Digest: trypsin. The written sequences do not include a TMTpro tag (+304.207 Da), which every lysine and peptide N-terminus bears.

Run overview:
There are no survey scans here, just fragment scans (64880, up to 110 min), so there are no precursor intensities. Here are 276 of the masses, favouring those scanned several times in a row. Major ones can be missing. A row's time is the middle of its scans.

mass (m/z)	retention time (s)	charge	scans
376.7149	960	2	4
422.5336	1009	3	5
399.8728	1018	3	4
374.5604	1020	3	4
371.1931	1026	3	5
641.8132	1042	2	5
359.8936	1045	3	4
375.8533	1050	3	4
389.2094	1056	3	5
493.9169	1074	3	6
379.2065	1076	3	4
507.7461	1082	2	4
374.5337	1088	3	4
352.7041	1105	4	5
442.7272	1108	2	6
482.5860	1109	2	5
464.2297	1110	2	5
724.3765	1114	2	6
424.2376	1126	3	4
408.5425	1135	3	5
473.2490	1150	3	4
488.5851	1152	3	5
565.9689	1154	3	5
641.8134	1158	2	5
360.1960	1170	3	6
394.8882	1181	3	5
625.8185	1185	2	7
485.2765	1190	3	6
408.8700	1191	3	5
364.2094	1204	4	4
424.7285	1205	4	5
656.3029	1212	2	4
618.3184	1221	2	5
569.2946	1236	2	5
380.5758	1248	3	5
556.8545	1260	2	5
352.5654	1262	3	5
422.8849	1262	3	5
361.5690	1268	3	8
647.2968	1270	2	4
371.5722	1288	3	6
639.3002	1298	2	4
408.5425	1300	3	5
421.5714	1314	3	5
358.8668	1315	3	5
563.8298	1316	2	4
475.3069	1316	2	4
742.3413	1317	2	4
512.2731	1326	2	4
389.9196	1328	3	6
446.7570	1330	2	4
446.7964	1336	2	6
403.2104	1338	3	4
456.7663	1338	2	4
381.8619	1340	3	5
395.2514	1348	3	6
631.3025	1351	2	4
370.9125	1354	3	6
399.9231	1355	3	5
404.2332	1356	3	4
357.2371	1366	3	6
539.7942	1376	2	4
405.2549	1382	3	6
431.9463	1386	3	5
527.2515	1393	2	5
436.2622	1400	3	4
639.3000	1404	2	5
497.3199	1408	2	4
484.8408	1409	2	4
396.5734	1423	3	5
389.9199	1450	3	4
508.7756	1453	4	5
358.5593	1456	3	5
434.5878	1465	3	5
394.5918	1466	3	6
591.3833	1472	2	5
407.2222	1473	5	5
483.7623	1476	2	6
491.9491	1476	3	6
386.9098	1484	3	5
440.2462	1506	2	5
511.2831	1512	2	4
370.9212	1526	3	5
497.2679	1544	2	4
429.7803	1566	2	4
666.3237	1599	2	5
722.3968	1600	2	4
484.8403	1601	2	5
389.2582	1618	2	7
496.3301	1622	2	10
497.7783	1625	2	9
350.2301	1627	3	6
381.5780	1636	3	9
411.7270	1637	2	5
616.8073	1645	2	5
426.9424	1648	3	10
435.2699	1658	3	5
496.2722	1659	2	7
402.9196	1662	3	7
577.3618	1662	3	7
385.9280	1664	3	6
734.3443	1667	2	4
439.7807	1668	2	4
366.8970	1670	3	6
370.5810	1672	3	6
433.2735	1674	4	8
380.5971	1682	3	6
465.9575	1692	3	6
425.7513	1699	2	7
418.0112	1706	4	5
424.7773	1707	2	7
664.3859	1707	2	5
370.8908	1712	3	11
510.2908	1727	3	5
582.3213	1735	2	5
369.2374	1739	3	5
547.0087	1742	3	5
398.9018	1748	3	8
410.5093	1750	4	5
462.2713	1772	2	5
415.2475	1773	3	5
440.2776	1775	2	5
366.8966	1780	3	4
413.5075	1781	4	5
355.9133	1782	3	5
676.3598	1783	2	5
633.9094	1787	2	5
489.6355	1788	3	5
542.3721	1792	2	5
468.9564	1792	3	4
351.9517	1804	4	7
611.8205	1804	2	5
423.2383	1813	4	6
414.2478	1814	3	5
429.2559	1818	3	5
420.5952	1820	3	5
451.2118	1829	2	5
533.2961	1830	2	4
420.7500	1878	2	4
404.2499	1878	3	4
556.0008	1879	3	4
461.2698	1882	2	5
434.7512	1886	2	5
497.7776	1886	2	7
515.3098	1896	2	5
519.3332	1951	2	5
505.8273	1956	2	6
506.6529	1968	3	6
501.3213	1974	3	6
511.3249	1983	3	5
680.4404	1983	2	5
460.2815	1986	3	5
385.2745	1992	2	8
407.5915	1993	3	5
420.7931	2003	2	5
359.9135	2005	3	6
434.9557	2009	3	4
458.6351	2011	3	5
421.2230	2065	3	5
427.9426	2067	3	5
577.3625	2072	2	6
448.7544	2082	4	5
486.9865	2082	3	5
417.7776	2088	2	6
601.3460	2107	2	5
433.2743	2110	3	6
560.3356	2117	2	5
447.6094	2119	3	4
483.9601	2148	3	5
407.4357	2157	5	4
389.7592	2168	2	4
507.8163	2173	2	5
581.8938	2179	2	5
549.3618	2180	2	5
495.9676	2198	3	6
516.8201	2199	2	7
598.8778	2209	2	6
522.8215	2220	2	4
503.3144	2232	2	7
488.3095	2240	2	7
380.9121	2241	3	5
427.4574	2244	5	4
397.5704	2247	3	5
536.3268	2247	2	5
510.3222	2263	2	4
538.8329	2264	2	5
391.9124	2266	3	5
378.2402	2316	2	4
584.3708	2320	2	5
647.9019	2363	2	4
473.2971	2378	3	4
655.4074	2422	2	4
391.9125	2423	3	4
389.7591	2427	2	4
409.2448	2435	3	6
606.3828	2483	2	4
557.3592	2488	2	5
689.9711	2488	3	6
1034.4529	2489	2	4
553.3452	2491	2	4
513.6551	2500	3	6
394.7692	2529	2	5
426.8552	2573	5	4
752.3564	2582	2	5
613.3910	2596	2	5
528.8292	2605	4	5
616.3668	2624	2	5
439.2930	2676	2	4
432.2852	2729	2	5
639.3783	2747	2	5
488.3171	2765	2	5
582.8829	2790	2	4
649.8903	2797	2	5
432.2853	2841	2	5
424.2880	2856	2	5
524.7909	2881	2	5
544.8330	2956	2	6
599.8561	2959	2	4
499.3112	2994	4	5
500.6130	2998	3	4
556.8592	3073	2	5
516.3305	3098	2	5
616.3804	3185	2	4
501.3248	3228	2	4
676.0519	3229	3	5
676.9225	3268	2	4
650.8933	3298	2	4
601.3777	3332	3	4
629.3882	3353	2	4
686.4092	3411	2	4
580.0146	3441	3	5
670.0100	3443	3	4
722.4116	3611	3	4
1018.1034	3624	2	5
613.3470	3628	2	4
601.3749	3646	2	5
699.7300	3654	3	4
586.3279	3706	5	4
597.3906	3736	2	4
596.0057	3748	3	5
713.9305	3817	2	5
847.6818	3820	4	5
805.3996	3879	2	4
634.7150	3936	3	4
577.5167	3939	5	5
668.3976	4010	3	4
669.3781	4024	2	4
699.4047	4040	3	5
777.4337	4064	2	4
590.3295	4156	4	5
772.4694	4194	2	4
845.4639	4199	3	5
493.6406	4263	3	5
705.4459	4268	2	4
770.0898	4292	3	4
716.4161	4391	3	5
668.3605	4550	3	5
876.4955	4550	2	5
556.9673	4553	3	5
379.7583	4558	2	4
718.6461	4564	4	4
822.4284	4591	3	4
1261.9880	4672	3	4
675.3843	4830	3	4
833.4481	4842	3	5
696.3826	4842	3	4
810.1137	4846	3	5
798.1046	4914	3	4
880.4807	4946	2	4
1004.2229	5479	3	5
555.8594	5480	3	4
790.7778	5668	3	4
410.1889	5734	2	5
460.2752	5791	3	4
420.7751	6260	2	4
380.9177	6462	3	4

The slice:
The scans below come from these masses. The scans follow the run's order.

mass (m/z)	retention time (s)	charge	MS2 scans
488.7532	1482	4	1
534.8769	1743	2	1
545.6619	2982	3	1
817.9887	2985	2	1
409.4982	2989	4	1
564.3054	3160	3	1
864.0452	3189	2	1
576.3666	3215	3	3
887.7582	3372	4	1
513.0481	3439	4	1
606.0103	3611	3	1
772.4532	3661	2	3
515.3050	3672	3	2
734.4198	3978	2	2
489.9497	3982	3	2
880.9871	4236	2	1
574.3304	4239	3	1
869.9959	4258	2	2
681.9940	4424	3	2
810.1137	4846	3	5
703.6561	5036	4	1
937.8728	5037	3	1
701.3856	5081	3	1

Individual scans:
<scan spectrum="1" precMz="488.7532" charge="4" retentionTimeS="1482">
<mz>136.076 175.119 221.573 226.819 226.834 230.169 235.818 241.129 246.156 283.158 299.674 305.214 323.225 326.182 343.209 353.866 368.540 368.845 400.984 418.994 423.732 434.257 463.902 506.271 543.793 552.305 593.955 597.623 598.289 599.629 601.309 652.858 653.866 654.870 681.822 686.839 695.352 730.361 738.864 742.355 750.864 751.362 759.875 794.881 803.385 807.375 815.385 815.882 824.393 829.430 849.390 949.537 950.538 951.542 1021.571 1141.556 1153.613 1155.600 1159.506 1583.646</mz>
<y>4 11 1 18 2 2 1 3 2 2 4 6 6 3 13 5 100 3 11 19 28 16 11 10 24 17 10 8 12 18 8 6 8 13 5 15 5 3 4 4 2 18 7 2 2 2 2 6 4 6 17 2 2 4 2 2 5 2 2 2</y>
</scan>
Putative peptide: EEGNDTRPSRYPAR
Chance of being right: 99%
Assignments: 175.119 y1; 246.156 y2; 343.209 y3; 506.271 y4; 423.732 y7^2; 552.305 y9^2; 368.540 y9^3; 695.352 y12^2; 463.902 y12^3; 759.875 y13^2; 434.257 b1; 849.390 b5; 326.182 y3-NH3; 829.430 y7-NH3; 543.793 y9-NH3^2; 601.309 y10-NH3^2; 686.839 y12-NH3^2; 750.864 y13-H2O^2; 751.362 y13-NH3^2; 136.076 Y immonium; 305.214 tag ion

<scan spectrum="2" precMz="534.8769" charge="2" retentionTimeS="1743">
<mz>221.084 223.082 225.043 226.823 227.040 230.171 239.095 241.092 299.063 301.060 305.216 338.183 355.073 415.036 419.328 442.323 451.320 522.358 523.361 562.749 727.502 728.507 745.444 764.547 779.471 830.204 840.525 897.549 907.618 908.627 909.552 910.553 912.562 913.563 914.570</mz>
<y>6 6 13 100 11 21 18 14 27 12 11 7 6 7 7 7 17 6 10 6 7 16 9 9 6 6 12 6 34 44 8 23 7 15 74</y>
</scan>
Putative peptide: unassigned

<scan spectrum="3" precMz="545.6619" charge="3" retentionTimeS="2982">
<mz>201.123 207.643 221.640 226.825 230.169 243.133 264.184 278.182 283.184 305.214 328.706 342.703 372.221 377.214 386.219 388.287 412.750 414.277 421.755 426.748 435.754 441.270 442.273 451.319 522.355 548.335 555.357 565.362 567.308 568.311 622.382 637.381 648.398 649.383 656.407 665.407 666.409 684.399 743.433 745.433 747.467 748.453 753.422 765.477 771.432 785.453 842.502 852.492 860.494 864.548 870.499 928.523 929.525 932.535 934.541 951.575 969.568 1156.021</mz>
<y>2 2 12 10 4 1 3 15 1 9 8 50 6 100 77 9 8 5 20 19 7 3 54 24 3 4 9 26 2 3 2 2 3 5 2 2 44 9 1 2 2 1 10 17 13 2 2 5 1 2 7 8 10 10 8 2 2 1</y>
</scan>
Putative peptide: HLESVVTNK
Chance of being right: 99%
Assignments: 451.319 y1; 565.362 y2; 283.184 y2^2; 666.409 y3; 765.477 y4; 864.548 y5; 951.575 y6; 442.273 b1; 221.640 b1^2; 555.357 b2; 278.182 b2^2; 684.399 b3; 342.703 b3^2; 771.432 b4; 386.219 b4^2; 870.499 b5; 435.754 b5^2; 969.568 b6; 548.335 y2-NH3; 648.398 y3-H2O; 649.383 y3-NH3; 747.467 y4-H2O; 748.453 y4-NH3; 753.422 b4-H2O; 377.214 b4-H2O^2; 852.492 b5-H2O; 426.748 b5-H2O^2; 414.277 a1; 656.407 a3; 743.433 a4; 842.502 a5; 201.123 internal-VT; 243.133 internal-LE; 305.214 tag ion

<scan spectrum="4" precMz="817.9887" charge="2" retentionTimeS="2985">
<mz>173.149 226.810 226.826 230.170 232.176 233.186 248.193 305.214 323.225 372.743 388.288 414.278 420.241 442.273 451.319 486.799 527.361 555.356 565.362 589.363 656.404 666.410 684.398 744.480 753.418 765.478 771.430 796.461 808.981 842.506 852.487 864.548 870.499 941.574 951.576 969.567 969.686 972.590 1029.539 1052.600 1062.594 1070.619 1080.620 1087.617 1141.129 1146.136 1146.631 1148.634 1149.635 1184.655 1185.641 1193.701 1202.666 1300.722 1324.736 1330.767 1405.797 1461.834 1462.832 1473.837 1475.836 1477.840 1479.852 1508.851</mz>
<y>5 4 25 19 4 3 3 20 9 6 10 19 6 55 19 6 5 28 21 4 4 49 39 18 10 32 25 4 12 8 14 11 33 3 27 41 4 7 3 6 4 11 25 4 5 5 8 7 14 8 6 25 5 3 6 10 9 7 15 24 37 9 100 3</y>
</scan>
The same neutral mass as scan 3, in a different charge state and at about the same time. Recurring here: that scan's b5, b6, y1, y2, y3, y4, y5 and y6.
Putative peptide: HLESVVTNK
Chance of being right: 99%
Assignments: 451.319 y1; 565.362 y2; 666.410 y3; 765.478 y4; 864.548 y5; 951.576 y6; 1080.620 y7; 1193.701 y8; 442.273 b1; 555.356 b2; 684.398 b3; 771.430 b4; 870.499 b5; 969.567 b6; 1070.619 b7; 1184.655 b8; 753.418 b4-H2O; 852.487 b5-H2O; 1052.600 b7-H2O; 414.278 a1; 527.361 a2; 656.404 a3; 842.506 a5; 941.574 a6; 808.981 prec-H2O^2; 305.214 tag ion

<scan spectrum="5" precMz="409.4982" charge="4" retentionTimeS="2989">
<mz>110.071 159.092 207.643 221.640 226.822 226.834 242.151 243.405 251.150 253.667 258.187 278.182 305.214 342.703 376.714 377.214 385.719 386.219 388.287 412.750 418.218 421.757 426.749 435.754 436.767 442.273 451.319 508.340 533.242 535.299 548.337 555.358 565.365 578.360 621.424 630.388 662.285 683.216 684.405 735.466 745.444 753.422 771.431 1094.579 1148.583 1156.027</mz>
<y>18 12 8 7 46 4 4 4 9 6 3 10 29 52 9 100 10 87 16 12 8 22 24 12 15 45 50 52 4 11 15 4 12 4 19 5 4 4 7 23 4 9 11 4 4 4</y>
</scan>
Same neutral mass as scan 3, in a different charge state and at about the same time. The peaks in common include scan 3's b2^2, b3, b3^2, b4, b4^2, b5^2, y1 and y2.
Putative peptide: HLESVVTNK
Chance of being right: 99%
Assignments: 451.319 y1; 565.365 y2; 442.273 b1; 221.640 b1^2; 555.358 b2; 278.182 b2^2; 684.405 b3; 342.703 b3^2; 771.431 b4; 386.219 b4^2; 435.754 b5^2; 548.337 y2-NH3; 753.422 b4-H2O; 377.214 b4-H2O^2; 426.749 b5-H2O^2; 110.071 H immonium; 305.214 tag ion

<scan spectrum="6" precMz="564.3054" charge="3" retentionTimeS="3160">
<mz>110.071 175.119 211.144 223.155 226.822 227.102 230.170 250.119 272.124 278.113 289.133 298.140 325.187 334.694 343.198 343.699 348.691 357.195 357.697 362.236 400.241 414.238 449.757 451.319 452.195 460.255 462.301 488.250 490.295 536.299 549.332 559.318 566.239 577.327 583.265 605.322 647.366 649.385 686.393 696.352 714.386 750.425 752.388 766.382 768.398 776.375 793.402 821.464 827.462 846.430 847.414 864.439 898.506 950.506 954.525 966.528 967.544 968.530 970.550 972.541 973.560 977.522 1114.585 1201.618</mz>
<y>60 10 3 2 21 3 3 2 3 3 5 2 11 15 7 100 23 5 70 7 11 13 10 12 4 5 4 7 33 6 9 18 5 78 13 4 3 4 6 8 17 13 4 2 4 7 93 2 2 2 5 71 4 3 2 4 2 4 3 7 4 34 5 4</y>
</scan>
Putative peptide: GQSHLAPINYMR
Chance of being right: 99%
Assignments: 175.119 y1; 583.265 y4; 696.352 y5; 793.402 y6; 864.439 y7; 977.522 y8; 1114.585 y9; 1201.618 y10; 362.236 b1; 490.295 b2; 577.327 b3; 714.386 b4; 357.697 b4^2; 827.462 b5; 414.238 b5^2; 898.506 b6; 449.757 b6^2; 289.133 y2-NH3; 452.195 y3-NH3; 566.239 y4-NH3; 776.375 y6-NH3; 847.414 y7-NH3; 559.318 b3-H2O; 348.691 b4-H2O^2; 462.301 a2; 549.332 a3; 686.393 a4; 211.144 internal-PI; 250.119 internal-NY-CO; 278.113 internal-NY; 325.187 internal-PIN; 488.250 internal-PINY; 110.071 H immonium

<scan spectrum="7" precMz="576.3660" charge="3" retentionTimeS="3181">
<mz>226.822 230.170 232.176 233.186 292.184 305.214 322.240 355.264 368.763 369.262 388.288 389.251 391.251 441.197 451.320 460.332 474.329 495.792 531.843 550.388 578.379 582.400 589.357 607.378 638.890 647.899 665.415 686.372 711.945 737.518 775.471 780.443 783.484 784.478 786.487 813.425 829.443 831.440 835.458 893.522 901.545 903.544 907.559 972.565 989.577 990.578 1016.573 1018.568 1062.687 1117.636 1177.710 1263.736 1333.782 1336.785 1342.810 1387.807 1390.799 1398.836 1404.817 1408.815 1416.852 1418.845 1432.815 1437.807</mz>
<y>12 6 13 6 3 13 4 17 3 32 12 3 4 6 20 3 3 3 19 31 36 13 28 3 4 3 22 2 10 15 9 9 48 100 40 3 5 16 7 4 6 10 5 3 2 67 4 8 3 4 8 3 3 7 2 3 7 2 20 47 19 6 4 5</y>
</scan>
Putative peptide: KPLDDVK
Chance of being right: 99%
Assignments: 451.320 y1; 550.388 y2; 665.415 y3; 780.443 y4; 893.522 y5; 990.578 y6; 495.792 y6^2; 737.518 b1; 369.262 b1^2; 474.329 b3^2; 1062.687 b4; 531.843 b4^2; 1177.710 b5; 589.357 b5^2; 638.890 b6^2; 972.565 y6-H2O; 441.197 internal-PLDD; 305.214 tag ion

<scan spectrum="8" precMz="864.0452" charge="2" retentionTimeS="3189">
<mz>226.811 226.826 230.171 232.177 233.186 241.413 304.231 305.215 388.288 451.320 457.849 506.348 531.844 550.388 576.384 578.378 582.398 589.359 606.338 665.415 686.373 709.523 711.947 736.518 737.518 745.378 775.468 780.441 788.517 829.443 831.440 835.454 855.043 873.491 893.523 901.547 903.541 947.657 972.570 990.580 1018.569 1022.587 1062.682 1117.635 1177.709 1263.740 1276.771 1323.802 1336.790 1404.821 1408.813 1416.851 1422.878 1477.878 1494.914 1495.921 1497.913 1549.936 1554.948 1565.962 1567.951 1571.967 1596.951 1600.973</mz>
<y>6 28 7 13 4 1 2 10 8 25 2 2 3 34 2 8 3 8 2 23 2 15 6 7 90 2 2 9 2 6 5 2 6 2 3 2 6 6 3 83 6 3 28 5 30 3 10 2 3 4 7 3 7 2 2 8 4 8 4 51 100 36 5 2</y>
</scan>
Same neutral mass as scan 7, at another charge and at about the same time. Shared peaks include scan 7's b5, b5^2, y1, y2, y3, y4, y5 and y6.
Putative peptide: KPLDDVK
Chance of being right: 99%
Assignments: 451.320 y1; 550.388 y2; 665.415 y3; 780.441 y4; 893.523 y5; 990.580 y6; 737.518 b1; 947.657 b3; 1062.682 b4; 531.844 b4^2; 1177.709 b5; 589.359 b5^2; 1276.771 b6; 972.570 y6-H2O; 709.523 a1; 855.043 prec-H2O^2; 305.215 tag ion

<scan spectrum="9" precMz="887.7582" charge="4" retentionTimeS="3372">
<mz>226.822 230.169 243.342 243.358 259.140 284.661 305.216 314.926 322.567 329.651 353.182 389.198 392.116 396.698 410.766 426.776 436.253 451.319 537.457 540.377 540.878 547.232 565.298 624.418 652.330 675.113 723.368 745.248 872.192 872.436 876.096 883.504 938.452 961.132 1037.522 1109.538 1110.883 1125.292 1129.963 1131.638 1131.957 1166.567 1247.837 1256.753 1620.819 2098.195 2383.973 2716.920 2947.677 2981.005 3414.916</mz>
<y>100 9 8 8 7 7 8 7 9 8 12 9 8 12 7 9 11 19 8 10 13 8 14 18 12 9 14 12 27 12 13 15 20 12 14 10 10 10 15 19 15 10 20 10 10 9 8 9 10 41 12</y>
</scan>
Putative peptide: MESASQVESSEGTAVAKPAPVKK
Chance of being right: 99%
Assignments: 451.319 y1; 540.377 y4^2; 1247.837 y6; 624.418 y6^2; 876.096 y8^2; 961.132 y10^2; 436.253 b1; 565.298 b2; 652.330 b3; 723.368 b4; 938.452 b6; 1037.522 b7; 1166.567 b8; 883.504 prec-NH3^4; 305.216 tag ion; 540.878 y4^2 13C

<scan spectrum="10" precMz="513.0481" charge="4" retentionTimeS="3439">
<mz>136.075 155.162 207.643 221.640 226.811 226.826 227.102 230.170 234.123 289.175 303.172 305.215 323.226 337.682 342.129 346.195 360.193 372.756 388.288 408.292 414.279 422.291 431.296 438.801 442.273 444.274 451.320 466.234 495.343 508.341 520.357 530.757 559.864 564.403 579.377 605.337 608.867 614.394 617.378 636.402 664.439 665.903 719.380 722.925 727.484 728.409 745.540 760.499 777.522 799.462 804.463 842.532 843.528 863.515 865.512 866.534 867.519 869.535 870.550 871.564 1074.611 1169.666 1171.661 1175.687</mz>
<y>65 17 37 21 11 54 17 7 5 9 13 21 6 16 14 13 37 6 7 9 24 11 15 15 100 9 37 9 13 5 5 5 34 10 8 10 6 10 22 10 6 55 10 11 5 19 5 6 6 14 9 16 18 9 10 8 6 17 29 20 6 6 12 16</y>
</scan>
Putative peptide: HYNPDELVLGKR
Chance of being right: 50%
Runners-up: HYNPDEIVLGKR (confidence 50%)
The I/L forms fit the peaks equally well.
Assignments (first sequence): 664.439 y3; 777.522 y4; 438.801 y5^2; 495.343 y6^2; 559.864 y7^2; 617.378 y8^2; 665.903 y9^2; 444.274 y9^3; 722.925 y10^2; 804.463 y11^2; 442.273 b1; 221.640 b1^2; 605.337 b2; 303.172 b2^2; 719.380 b3; 360.193 b3^2; 466.234 b5^2; 530.757 b6^2; 760.499 y4-NH3; 608.867 y8-NH3^2; 414.279 a1; 342.129 internal-PDE; 136.075 Y immonium; 305.215 tag ion

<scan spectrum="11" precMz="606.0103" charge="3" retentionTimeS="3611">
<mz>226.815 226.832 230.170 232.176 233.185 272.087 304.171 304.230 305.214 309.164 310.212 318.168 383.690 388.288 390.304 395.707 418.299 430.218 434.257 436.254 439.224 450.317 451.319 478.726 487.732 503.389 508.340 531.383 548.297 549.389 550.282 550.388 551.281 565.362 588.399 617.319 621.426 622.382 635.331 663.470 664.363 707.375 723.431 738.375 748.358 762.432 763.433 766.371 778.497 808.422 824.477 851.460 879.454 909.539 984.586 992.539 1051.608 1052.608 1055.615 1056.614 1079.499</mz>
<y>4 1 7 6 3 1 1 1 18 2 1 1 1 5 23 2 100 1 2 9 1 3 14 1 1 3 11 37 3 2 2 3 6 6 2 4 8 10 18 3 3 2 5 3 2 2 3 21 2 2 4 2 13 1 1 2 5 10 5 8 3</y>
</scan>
Putative peptide: ENSMLLTTGNK
Chance of being right: 99%
Assignments: 451.319 y1; 565.362 y2; 622.382 y3; 723.431 y4; 824.477 y5; 434.257 b1; 548.297 b2; 635.331 b3; 766.371 b4; 879.454 b5; 992.539 b6; 617.319 b3-H2O; 748.358 b4-H2O; 738.375 a4; 851.460 a5; 305.214 tag ion

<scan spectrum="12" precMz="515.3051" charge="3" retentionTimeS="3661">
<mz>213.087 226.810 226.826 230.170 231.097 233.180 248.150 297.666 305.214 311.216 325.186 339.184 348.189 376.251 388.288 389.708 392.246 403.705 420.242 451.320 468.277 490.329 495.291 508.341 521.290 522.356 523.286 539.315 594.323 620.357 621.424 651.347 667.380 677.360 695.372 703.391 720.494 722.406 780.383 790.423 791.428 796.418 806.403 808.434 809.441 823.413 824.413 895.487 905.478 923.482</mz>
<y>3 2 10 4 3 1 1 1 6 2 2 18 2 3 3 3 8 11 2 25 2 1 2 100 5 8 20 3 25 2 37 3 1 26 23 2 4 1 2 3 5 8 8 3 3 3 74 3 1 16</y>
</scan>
Putative peptide: SMATEVIGK
Chance of being right: 99%
Assignments: 451.320 y1; 508.341 y2; 621.424 y3; 311.216 y3^2; 720.494 y4; 392.246 b1; 523.286 b2; 594.323 b3; 695.372 b4; 824.413 b5; 923.482 b6; 490.329 y2-H2O; 677.360 b4-H2O; 806.403 b5-H2O; 905.478 b6-H2O; 495.291 a2; 667.380 a4; 796.418 a5; 895.487 a6; 213.087 internal-TE-H2O; 231.097 internal-TE; 305.214 tag ion

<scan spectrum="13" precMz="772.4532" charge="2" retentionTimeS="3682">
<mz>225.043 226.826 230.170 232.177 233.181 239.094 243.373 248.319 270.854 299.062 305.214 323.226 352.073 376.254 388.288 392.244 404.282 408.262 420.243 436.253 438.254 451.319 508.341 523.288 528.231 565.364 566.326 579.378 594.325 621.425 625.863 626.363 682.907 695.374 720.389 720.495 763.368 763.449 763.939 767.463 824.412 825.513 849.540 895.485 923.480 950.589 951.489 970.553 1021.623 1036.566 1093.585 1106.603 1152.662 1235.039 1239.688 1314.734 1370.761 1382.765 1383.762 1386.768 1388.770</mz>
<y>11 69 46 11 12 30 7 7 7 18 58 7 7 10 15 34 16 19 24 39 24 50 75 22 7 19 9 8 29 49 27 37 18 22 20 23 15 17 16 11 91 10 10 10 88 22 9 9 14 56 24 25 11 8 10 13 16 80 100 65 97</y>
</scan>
The same neutral mass as scan 12, in a different charge state and at about the same time. Recurring here: scan 12's b3, b4, b5, b6, y1, y2, y3 and y4.
Putative peptide: SMATEVIGK
Chance of being right: 99%
Assignments: 451.319 y1; 508.341 y2; 621.425 y3; 720.495 y4; 849.540 y5; 950.589 y6; 1021.623 y7; 1152.662 y8; 392.244 b1; 523.288 b2; 594.325 b3; 695.374 b4; 824.412 b5; 923.480 b6; 1036.566 b7; 1093.585 b8; 566.326 a3; 895.485 a6; 763.449 prec-H2O^2; 763.939 prec-NH3^2; 305.214 tag ion

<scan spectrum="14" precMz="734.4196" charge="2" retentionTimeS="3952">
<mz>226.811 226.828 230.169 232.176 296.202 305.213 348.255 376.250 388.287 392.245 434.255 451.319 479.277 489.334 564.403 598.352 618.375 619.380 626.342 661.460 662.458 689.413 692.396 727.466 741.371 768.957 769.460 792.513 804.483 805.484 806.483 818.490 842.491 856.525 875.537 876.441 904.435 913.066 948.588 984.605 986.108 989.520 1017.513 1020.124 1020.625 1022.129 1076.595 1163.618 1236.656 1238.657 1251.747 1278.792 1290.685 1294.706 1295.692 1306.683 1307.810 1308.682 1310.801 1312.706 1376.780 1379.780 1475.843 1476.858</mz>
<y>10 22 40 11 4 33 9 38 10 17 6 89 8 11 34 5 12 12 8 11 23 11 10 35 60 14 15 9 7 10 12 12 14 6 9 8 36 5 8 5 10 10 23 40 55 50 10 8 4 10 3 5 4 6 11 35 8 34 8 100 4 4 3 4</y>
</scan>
Putative peptide: SSFDYLK
Chance of being right: 99%
Assignments: 451.319 y1; 564.403 y2; 727.466 y3; 842.491 y4; 1076.595 y6; 392.245 b1; 479.277 b2; 626.342 b3; 741.371 b4; 904.435 b5; 1017.513 b6; 598.352 a3; 876.441 a5; 989.520 a6; 305.213 tag ion

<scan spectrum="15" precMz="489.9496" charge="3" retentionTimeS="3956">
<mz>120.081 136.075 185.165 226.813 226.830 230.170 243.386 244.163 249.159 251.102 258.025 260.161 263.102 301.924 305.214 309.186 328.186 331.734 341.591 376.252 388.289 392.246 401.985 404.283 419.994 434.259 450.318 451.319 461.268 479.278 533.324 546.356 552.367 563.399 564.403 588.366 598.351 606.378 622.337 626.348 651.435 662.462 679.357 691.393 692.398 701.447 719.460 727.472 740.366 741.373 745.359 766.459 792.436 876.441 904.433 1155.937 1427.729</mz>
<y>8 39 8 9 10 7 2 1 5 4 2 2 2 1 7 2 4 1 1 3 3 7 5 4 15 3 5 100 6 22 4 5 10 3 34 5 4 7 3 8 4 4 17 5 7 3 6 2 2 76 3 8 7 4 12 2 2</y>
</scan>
The same neutral mass as scan 14, at another charge and at about the same time. Shared peaks include scan 14's b1, b2, b3, b4, b5, y1, y2 and y3.
Putative peptide: SSFDYLK
Chance of being right: 99%
Assignments: 451.319 y1; 564.403 y2; 727.472 y3; 392.246 b1; 479.278 b2; 626.348 b3; 741.373 b4; 904.433 b5; 461.268 b2-H2O; 598.351 a3; 876.441 a5; 263.102 internal-FD; 120.081 F immonium; 136.075 Y immonium; 305.214 tag ion

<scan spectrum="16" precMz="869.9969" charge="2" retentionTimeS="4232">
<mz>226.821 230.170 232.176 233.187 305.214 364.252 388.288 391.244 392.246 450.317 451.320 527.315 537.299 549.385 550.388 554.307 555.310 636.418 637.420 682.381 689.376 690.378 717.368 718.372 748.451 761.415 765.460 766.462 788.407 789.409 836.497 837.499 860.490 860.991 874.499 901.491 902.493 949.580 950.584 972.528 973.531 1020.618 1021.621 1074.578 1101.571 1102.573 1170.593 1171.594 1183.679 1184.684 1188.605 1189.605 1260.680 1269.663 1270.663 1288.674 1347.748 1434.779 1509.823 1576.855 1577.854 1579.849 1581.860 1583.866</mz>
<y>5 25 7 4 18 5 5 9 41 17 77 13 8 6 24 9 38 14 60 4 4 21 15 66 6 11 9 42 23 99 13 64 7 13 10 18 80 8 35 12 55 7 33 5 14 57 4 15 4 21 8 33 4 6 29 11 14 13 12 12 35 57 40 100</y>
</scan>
Putative peptide: SYYALAESVK
Chance of being right: 99%
Assignments: 451.320 y1; 550.388 y2; 637.420 y3; 766.462 y4; 837.499 y5; 950.584 y6; 1021.621 y7; 1184.684 y8; 1347.748 y9; 392.246 b1; 555.310 b2; 718.372 b3; 789.409 b4; 902.493 b5; 973.531 b6; 1102.573 b7; 1189.605 b8; 1288.674 b9; 748.451 y4-H2O; 537.299 b2-H2O; 1171.594 b8-H2O; 1270.663 b9-H2O; 364.252 a1; 527.315 a2; 690.378 a3; 761.415 a4; 874.499 a5; 1074.578 a7; 1260.680 a9; 860.991 prec-H2O^2; 305.214 tag ion

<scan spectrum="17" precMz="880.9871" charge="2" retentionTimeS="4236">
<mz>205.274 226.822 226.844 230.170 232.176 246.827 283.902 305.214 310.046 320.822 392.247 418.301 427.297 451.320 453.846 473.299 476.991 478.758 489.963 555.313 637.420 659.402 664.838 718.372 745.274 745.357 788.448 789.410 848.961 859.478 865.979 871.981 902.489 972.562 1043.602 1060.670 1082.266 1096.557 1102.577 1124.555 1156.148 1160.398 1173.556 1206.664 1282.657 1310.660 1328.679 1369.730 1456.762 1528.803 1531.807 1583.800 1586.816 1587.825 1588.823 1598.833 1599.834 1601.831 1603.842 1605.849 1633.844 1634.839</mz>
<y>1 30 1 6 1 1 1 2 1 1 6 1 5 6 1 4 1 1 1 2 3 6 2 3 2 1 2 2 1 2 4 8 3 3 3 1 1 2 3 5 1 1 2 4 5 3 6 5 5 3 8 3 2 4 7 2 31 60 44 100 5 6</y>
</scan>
Putative peptide: SYYALAESVK plus a sodium ion in place of a proton (+21.982 Da), site not determined
Chance of being right: 40%
Assignments: 451.320 y1; 637.420 y3; 788.448 y4; 859.478 y5; 972.562 y6; 1043.602 y7; 1206.664 y8; 1369.730 y9; 392.247 b1; 555.313 b2; 718.372 b3; 789.410 b4; 902.489 b5; 1124.555 b7; 1310.660 b9; 1096.557 a7; 1282.657 a9; 871.981 prec-H2O^2; 305.214 tag ion

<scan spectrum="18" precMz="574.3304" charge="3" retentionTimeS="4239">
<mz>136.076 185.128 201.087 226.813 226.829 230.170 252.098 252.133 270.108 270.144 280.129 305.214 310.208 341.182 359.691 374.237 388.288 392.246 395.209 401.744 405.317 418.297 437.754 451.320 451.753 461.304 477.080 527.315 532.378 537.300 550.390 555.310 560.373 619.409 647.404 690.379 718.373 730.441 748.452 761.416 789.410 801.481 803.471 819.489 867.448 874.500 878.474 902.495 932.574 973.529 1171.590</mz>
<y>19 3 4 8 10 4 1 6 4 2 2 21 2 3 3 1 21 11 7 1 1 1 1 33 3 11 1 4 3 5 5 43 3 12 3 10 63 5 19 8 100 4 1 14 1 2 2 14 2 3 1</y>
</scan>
Against scan 16, the neutral mass is about 18.01 Da lighter. Recurring here: scan 16's b1, b2, b3, b4, b5, b6, y1 and y2. Moved by the same mass: scan 16's b8 to 1171.590, y3 to 619.409, y4 to 748.452, y5 to 819.489, y6 to 932.574.
Putative peptide: SYYALAES(-18.01)VK
Chance of being right: 90%
Assignments: 451.320 y1; 550.390 y2; 619.409 y3; 310.208 y3^2; 748.452 y4; 819.489 y5; 932.574 y6; 392.246 b1; 555.310 b2; 718.373 b3; 789.410 b4; 902.495 b5; 973.529 b6; 1171.590 b8; 532.378 y2-H2O; 730.441 y4-H2O; 801.481 y5-H2O; 537.300 b2-H2O; 527.315 a2; 690.379 a3; 761.416 a4; 874.500 a5; 185.128 internal-AL; 201.087 internal-AE; 252.098 internal-AES(-18.01)-H2O; 270.108 internal-AES(-18.01); 136.076 Y immonium; 305.214 tag ion

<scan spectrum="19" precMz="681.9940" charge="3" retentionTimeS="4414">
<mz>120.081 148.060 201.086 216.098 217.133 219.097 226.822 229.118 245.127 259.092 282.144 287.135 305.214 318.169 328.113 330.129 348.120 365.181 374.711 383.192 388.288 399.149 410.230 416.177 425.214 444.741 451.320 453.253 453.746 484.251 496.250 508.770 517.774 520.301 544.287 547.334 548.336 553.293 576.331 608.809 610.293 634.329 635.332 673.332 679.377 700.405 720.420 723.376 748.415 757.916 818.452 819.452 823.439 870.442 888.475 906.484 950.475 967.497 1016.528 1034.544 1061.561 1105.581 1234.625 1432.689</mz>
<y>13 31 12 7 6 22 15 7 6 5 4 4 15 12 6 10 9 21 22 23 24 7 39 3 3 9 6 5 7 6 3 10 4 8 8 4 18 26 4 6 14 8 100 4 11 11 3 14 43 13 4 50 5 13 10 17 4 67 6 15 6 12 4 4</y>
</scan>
Putative peptide: SQDLASQAEESFVEAE
Chance of being right: 99%
Assignments: 148.060 y1; 219.097 y2; 520.301 b2; 635.332 b3; 748.415 b4; 819.452 b5; 906.484 b6; 1034.544 b7; 1105.581 b8; 1234.625 b9; 201.086 y2-H2O; 330.129 y3-H2O; 888.475 b6-H2O; 1016.528 b7-H2O; 1432.689 b11-H2O; 720.420 a4; 216.098 internal-SQ; 229.118 internal-DL; 259.092 internal-EE; 287.135 internal-ASQ; 416.177 internal-SQAE; 120.081 F immonium; 305.214 tag ion

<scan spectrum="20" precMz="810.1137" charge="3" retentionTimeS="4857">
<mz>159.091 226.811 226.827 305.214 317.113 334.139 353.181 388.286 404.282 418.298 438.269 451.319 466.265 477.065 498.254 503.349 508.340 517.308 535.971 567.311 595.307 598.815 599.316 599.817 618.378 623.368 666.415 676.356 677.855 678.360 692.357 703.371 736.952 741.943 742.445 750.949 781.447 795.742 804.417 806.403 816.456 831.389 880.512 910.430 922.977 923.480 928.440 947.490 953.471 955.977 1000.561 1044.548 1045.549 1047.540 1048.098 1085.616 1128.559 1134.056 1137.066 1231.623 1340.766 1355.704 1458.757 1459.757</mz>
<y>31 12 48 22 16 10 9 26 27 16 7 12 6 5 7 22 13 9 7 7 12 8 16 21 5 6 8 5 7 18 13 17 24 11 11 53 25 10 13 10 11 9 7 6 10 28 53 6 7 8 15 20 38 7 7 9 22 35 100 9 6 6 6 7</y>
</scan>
Putative peptide: VVYDVTSKPPGTIEWE
Chance of being right: 99%
Assignments: 334.139 y2; 831.389 y7; 928.440 y8; 404.282 b1; 503.349 b2; 666.415 b3; 781.447 b4; 880.512 b5; 750.949 b8^2; 1048.098 b14^2; 910.430 y8-H2O; 741.943 b8-H2O^2; 353.181 internal-PPGT; 466.265 internal-PPGTI; 498.254 internal-PGTIE; 595.307 internal-PPGTIE; 159.091 W immonium; 305.214 tag ion; 742.445 b8-H2O^2 13C
Likely co-fragmented peptide: YDRETLNWPMIGEQLTR (3+, m/z 809.42): 517.308 y4; 703.371 y6; 816.456 y7; 1044.548 y9

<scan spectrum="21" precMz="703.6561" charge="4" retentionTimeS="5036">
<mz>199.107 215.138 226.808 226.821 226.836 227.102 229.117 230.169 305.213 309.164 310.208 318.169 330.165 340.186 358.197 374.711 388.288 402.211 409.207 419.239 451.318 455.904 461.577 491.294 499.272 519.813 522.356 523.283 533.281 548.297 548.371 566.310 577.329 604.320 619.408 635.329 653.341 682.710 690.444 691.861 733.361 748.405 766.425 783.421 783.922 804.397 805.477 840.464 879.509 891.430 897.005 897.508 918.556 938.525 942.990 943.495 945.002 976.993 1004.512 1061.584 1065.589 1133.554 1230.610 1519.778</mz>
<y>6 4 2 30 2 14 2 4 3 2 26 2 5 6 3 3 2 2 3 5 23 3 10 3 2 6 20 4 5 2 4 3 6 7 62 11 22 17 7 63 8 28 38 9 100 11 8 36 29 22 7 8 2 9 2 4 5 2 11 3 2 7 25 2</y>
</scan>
Putative peptide: WDKDNDIAILTLDAPAK
Chance of being right: 99%
Assignments: 451.318 y1; 522.356 y2; 619.408 y3; 310.208 y3^2; 690.444 y4; 805.477 y5; 918.556 y6; 491.294 b1; 519.813 b3^2; 577.329 b4^2; 691.861 b6^2; 748.405 b7^2; 783.922 b8^2; 840.464 b9^2; 897.005 b10^2; 1061.584 b13^2; 938.525 b11-H2O^2; 215.138 internal-LT; 229.117 internal-DI; 330.165 internal-TLD; 305.213 tag ion; 897.508 b10^2 13C
Likely co-fragmented peptide: SSSSLLPELSAEANPFR (3+, m/z 703.71): 419.239 y3; 533.281 y4; 566.310 b3; 604.320 y5; 653.341 b4; 733.361 y6; 766.425 b5; 804.397 y7; 879.509 b6; 891.430 y8; 1004.512 y9; 1133.554 y10; 1230.610 y11

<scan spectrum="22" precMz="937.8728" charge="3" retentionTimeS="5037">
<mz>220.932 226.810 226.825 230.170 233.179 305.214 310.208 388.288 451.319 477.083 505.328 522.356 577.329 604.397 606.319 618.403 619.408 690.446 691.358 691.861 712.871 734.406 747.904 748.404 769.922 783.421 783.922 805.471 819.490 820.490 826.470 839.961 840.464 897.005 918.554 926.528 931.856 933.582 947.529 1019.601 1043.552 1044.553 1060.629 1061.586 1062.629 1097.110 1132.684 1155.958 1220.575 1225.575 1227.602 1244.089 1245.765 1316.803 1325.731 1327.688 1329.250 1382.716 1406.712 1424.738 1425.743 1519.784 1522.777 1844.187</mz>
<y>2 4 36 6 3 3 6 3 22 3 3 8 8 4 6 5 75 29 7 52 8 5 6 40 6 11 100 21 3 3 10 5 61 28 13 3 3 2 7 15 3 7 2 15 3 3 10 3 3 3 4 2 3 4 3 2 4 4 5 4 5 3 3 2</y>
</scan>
The same neutral mass as scan 21, at another charge and at about the same time. Shared peaks include scan 21's b13^2, y1, y2, y3, y3^2, y4, y5 and y6.
Putative peptide: WDKDNDIAILTLDAPAK
Chance of being right: 99%
Assignments: 451.319 y1; 522.356 y2; 619.408 y3; 310.208 y3^2; 690.446 y4; 805.471 y5; 918.554 y6; 1019.601 y7; 1132.684 y8; 1245.765 y9; 1316.803 y10; 606.319 b2; 577.329 b4^2; 1382.716 b6; 691.861 b6^2; 748.404 b7^2; 783.922 b8^2; 840.464 b9^2; 897.005 b10^2; 947.529 b11^2; 1061.586 b13^2; 1097.110 b14^2; 505.328 y2-NH3; 305.214 tag ion

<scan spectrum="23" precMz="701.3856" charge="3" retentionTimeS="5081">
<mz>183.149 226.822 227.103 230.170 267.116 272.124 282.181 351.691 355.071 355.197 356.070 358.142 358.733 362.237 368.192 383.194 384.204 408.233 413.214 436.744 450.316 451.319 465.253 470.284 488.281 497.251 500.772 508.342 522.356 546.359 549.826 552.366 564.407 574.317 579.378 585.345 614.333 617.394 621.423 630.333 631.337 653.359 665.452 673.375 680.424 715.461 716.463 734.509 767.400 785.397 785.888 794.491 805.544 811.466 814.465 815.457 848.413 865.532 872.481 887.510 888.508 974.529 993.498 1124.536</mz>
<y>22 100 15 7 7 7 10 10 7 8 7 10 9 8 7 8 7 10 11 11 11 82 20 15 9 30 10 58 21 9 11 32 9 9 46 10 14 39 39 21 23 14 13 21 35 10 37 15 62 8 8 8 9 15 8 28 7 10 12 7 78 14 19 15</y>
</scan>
Putative peptide: NSFNPEMIAELTK
Chance of being right: 99%
Assignments: 451.319 y1; 552.366 y2; 665.452 y3; 794.491 y4; 865.532 y5; 653.359 b3; 767.400 b4; 993.498 b6; 1124.536 b7; 488.281 b2-H2O; 358.142 internal-PEM

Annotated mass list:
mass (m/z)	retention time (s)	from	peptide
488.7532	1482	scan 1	EEGNDTRPSRYPAR
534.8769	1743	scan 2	unassigned
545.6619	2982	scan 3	HLESVVTNK
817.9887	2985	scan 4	HLESVVTNK
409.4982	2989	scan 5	HLESVVTNK
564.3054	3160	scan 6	GQSHLAPINYMR
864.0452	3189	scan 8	KPLDDVK
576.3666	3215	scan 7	KPLDDVK
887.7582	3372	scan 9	MESASQVESSEGTAVAKPAPVKK
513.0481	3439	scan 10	HYNPDELVLGKR (I or L uncertain)
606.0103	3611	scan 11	ENSMLLTTGNK
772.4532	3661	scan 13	SMATEVIGK
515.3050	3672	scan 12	SMATEVIGK
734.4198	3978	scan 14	SSFDYLK
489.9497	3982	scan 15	SSFDYLK
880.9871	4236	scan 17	SYYALAESVK plus a sodium ion in place of a proton (+21.982 Da), site not determined (only a guess)
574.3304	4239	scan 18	SYYALAES(-18.01)VK
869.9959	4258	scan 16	SYYALAESVK
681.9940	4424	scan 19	SQDLASQAEESFVEAE
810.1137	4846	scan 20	VVYDVTSKPPGTIEWE
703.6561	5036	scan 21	WDKDNDIAILTLDAPAK
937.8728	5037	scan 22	WDKDNDIAILTLDAPAK
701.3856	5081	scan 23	NSFNPEMIAELTK